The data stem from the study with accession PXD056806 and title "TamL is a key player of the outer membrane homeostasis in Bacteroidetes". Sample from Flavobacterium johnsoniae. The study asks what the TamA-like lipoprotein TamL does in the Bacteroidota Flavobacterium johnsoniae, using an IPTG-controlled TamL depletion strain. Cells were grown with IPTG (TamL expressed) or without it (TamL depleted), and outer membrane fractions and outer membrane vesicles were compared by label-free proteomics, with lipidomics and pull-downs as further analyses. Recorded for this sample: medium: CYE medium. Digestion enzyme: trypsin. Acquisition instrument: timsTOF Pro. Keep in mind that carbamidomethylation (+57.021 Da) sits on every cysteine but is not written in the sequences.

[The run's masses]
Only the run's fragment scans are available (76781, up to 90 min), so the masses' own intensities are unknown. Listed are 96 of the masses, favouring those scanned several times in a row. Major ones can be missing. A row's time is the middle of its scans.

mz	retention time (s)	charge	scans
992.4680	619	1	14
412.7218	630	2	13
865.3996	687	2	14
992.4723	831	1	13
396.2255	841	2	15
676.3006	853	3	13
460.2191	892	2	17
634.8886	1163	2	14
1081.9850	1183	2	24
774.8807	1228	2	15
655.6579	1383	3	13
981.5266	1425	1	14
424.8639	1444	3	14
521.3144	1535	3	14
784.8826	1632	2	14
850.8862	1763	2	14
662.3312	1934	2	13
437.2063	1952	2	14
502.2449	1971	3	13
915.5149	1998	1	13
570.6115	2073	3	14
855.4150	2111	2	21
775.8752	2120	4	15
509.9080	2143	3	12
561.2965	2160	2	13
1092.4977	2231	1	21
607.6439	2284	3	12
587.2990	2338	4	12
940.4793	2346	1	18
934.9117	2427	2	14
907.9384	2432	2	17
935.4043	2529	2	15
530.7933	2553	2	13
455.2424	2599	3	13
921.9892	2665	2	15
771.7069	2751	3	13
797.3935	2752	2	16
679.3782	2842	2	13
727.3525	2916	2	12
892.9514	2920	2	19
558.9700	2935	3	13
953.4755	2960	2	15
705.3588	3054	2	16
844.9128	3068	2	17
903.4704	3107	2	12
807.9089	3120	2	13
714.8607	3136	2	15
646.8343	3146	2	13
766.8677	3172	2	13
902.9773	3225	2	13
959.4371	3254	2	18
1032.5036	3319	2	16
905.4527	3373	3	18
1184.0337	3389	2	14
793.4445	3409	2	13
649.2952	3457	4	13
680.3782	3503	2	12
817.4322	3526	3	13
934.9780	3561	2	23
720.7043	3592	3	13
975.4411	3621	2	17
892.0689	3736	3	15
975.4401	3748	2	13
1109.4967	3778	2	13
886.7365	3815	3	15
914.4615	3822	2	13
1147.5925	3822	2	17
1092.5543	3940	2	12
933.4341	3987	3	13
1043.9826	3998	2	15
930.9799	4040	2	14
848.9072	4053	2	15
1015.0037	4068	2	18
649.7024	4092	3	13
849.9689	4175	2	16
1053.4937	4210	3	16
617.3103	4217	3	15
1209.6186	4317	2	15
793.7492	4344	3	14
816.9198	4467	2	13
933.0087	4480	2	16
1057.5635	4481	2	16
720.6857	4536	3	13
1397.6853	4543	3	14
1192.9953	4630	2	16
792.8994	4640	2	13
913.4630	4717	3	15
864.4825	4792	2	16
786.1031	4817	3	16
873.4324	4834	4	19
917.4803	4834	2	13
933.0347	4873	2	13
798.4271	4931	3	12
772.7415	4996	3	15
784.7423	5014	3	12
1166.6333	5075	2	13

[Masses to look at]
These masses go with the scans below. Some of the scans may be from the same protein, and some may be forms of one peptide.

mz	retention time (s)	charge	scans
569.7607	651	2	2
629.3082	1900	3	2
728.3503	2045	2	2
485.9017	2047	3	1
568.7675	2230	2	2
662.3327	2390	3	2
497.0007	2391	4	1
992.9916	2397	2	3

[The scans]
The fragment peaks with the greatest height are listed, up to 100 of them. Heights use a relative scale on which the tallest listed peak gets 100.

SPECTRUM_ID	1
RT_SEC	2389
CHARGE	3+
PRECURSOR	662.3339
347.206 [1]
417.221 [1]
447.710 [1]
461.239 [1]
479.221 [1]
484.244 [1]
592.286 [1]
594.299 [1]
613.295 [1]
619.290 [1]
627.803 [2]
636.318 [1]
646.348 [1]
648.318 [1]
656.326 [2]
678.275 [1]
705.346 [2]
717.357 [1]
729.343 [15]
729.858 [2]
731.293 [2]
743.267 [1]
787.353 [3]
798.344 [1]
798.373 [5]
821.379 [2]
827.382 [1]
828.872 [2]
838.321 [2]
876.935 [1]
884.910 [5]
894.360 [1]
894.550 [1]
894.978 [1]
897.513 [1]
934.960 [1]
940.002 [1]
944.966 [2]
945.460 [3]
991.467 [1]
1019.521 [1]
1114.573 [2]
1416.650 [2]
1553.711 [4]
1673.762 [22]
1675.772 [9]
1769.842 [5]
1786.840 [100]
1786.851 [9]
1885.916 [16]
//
Interpretation: VVLTDYRGDAPYTYHSK, probability 90%
Source protein: Secreted protein (Fjoh_4129, A5FCD1)
Peak identities: 798.373 y6; 729.343 y12^2; 1673.762 y14; 1786.840 y15; 1885.916 y16; 1019.521 b9; 594.299 b11^2; 828.872 y14-17^2; 1769.842 y15-17; 884.910 y15-18^2; 934.960 y16-17^2; 717.357 b13-18^2; 656.326 prec-18^3

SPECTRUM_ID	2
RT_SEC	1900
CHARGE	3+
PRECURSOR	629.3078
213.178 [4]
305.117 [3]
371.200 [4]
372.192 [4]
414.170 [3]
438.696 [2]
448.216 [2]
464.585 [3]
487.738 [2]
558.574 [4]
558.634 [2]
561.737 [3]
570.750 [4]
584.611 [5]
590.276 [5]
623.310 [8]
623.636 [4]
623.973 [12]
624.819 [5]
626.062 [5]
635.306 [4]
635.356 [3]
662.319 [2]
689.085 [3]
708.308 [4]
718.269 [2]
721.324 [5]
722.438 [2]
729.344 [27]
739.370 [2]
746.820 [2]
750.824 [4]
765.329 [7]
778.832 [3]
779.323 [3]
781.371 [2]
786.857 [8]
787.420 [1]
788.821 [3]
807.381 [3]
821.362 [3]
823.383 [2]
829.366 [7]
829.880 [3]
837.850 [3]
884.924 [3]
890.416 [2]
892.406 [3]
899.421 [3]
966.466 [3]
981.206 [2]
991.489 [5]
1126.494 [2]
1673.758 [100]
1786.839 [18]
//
Compared with scan 1, this peptide measures about 99.08 Da lighter. Shared peaks include that scan's y12^2, y14 and y15.
Interpretation: VLTDYRGDAPYTYHSK, probability 99%
Source protein: Secreted protein (Fjoh_4129, A5FCD1)
Peak identities: 371.200 y3; 635.306 y5; 448.216 y7^2; 966.466 y8; 729.344 y12^2; 786.857 y13^2; 1673.758 y14; 1786.839 y15; 991.489 b9; 884.924 y15-18^2; 787.420 b7-18; 487.738 b9-17^2; 623.310 prec-18^3; 623.636 prec-17^3

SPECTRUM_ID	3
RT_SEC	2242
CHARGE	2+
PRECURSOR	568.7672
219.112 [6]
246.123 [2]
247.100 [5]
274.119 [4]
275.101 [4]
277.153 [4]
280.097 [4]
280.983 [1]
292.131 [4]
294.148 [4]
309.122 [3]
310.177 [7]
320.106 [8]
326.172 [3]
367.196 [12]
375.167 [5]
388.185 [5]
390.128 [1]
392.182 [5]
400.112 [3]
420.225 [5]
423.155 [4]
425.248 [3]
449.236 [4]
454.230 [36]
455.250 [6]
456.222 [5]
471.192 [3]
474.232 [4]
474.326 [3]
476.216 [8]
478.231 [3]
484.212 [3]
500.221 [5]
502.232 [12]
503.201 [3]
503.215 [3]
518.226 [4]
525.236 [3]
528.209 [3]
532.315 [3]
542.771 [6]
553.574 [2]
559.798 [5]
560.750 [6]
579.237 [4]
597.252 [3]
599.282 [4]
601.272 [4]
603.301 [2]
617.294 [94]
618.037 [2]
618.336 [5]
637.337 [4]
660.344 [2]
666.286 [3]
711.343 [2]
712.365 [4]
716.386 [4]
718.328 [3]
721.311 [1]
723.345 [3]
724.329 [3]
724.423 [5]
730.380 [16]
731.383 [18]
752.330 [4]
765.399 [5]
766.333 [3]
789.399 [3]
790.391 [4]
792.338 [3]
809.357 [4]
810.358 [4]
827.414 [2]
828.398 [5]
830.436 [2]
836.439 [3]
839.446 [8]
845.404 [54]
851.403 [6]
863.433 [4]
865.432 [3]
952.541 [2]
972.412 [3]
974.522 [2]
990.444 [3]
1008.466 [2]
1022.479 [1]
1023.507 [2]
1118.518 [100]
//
Interpretation: QYDLYSGYK, probability 99%
Source protein: Secreted protein (Fjoh_4129, A5FCD1)
Peak identities: 310.177 y2; 367.196 y3; 454.230 y4; 617.294 y5; 730.380 y6; 845.404 y7; 1008.466 y8; 292.131 b2; 599.282 y5-18; 712.365 y6-18; 274.119 b2-18; 275.101 b2-17; 390.128 b3-17; 502.232 b4-18; 503.215 b4-17; 666.286 b5-17; 752.330 b6-18; 809.357 b7-18; 972.412 b8-18; 277.153 internal-LY; 392.182 internal-YDL

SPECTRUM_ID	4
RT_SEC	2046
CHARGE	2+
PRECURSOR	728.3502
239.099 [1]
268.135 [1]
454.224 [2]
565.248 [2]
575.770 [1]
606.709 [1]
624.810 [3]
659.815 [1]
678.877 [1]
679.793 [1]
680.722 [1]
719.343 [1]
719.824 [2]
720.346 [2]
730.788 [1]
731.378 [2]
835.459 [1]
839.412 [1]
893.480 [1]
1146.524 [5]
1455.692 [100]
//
Interpretation: YRQYDLYSGYK, probability 90%
Source protein: Secreted protein (Fjoh_4129, A5FCD1)
Peak identities: 454.224 y4; 839.412 b6; 1146.524 b9; 565.248 b9-17^2; 719.343 prec-18^2; 719.824 prec-17^2; 1455.692 prec

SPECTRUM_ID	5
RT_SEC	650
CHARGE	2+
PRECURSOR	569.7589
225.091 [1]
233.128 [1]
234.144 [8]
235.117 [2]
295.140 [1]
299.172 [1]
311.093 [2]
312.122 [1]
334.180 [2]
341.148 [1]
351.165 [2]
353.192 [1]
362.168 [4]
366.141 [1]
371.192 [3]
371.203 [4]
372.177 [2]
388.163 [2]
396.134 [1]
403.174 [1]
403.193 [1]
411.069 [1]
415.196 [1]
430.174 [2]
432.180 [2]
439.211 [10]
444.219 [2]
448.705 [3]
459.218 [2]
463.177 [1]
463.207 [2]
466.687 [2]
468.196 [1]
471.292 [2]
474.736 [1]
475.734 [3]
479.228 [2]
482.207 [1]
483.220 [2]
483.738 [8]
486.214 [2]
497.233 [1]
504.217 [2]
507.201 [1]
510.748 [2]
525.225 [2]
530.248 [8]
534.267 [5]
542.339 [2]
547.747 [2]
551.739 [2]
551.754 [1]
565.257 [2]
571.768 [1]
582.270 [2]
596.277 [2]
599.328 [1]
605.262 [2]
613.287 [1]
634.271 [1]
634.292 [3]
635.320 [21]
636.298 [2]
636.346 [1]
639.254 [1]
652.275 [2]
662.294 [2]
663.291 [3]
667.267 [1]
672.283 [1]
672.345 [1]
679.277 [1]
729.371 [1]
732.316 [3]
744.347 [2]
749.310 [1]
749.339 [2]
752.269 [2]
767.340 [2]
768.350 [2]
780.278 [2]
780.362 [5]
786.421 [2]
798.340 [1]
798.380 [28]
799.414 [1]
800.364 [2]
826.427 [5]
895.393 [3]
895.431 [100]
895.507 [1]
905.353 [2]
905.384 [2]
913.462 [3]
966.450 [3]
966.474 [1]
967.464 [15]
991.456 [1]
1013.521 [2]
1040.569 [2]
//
Relative to scan 2, this peptide measures about 747.40 Da lighter. Shared peaks include that scan's y3, y5 and y8.
Interpretation: GDAPYTYHSK, probability 99%
Source protein: Secreted protein (Fjoh_4129, A5FCD1)
Peak identities: 234.144 y2; 371.203 y3; 534.267 y4; 635.320 y5; 798.380 y6; 895.431 y7; 966.474 y8; 483.738 y8^2; 341.148 b4; 504.217 b5; 605.262 b6; 905.384 b8; 353.192 y3-18; 780.362 y6-18; 439.211 y7-18^2; 474.736 y8-18^2; 388.163 internal-YHS; 662.294 internal-PYTYH

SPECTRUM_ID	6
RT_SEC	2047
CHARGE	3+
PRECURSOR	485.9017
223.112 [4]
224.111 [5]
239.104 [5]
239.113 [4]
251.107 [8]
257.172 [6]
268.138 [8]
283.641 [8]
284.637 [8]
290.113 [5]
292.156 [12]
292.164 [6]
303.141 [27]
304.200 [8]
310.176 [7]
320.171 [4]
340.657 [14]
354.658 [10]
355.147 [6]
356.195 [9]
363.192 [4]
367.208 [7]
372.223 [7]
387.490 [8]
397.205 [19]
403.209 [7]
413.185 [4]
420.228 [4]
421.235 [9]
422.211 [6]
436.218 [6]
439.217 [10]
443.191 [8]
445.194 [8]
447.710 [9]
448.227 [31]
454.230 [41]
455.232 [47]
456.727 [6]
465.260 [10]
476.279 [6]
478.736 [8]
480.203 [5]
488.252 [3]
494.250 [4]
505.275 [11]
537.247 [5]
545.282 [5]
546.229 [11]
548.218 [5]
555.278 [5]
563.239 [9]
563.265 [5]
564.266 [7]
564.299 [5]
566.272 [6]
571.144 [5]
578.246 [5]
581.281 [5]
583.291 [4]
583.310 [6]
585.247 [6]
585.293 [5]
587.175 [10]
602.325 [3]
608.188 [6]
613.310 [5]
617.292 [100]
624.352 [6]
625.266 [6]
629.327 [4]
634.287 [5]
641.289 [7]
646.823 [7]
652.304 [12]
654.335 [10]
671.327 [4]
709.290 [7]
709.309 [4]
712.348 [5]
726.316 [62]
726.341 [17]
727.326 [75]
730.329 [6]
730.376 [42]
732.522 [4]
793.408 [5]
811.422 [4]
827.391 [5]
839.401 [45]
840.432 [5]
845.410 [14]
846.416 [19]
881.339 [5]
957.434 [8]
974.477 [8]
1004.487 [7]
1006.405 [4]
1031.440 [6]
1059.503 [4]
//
Compared with scan 3, the neutral mass is about 319.16 Da heavier. Recurring here: that scan's y2, y4, y5, y6 and y7.
Interpretation: YRQYDLYSGYK, probability 98%
Source protein: Secreted protein (Fjoh_4129, A5FCD1)
Peak identities: 310.176 y2; 454.230 y4; 617.292 y5; 730.376 y6; 845.410 y7; 646.823 y10^2; 320.171 b2; 448.227 b3; 726.316 b5; 839.401 b6; 292.164 y2-18; 436.218 y4-18; 827.391 y7-18; 303.141 b2-17; 709.290 b5-17; 354.658 b5-18^2; 355.147 b5-17^2; 420.228 a3

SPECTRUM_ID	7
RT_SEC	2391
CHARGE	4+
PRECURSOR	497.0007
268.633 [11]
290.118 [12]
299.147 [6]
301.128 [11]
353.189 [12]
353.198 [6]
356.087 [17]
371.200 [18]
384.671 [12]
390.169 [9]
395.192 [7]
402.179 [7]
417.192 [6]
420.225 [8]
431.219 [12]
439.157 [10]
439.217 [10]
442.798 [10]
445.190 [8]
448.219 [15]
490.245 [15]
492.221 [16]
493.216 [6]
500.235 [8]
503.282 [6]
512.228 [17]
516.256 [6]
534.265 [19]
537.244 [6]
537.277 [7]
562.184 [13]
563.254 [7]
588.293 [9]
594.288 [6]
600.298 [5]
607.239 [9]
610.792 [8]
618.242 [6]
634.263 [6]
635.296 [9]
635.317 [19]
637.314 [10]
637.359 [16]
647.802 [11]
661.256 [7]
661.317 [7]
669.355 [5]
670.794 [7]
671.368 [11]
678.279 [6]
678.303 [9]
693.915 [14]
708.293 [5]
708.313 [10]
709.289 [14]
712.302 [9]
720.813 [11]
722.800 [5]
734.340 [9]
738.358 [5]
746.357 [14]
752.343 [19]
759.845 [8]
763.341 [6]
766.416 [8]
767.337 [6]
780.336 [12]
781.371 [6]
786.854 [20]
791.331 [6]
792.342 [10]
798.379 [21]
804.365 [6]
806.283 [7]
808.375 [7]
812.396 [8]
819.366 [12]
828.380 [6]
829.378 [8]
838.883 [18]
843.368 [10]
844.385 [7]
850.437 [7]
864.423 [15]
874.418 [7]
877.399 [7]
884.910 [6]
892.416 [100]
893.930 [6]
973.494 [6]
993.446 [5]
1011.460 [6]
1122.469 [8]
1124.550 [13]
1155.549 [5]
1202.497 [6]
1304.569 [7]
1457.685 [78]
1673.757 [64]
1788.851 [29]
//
Compared with scan 2, the neutral mass is about 99.07 Da heavier. Shared peaks include that scan's y3, y5, y7^2, y13^2 and y14.
Interpretation: VVLTDYRGDAPYTYHSK, probability 99%
Source protein: Secreted protein (Fjoh_4129, A5FCD1)
Peak identities: 371.200 y3; 534.265 y4; 635.317 y5; 798.379 y6; 448.219 y7^2; 299.147 y7^3; 647.802 y11^2; 1457.685 y12; 786.854 y13^2; 1673.757 y14; 893.930 y15^2; 353.189 y3-18; 516.256 y4-18; 439.217 y7-18^2; 828.380 y14-18^2; 884.910 y15-18^2; 537.277 b10-17^2; 402.179 internal-TYH; 492.221 internal-DYRG

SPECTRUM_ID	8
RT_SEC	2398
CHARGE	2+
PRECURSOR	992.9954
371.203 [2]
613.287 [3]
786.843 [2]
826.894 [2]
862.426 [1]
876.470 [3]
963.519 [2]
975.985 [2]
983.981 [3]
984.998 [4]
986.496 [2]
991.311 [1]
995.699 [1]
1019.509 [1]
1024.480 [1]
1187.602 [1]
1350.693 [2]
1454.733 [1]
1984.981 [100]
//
Compared with scan 5, the neutral mass is about 846.47 Da heavier. Recurring here: scan 5's y3. Moved by the same mass: scan 5's b4 to 1187.602 (b11 here), b5 to 1350.693 (b12 here).
Interpretation: VVLTDYRGDAPYTYHSK, probability 90%
Source protein: Secreted protein (Fjoh_4129, A5FCD1)
Peak identities: 371.203 y3; 786.843 y13^2; 1019.509 b9; 1187.602 b11; 1350.693 b12; 983.981 prec-18^2; 1984.981 prec

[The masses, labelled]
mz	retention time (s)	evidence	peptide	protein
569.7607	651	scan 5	GDAPYTYHSK	Secreted protein (A5FCD1)
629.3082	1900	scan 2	VLTDYRGDAPYTYHSK	Secreted protein (A5FCD1)
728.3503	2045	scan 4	YRQYDLYSGYK	Secreted protein (A5FCD1)
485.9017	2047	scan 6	YRQYDLYSGYK	Secreted protein (A5FCD1)
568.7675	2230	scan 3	QYDLYSGYK	Secreted protein (A5FCD1)
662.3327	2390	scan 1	VVLTDYRGDAPYTYHSK	Secreted protein (A5FCD1)
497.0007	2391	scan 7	VVLTDYRGDAPYTYHSK	Secreted protein (A5FCD1)
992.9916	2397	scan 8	VVLTDYRGDAPYTYHSK	Secreted protein (A5FCD1)

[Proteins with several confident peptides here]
- Scans 1, 2, 3, 4, 5, 6, 7 and 8: 5 peptides of Secreted protein (Fjoh_4129, A5FCD1). These scans cover residues 78-105 of its 166 residues.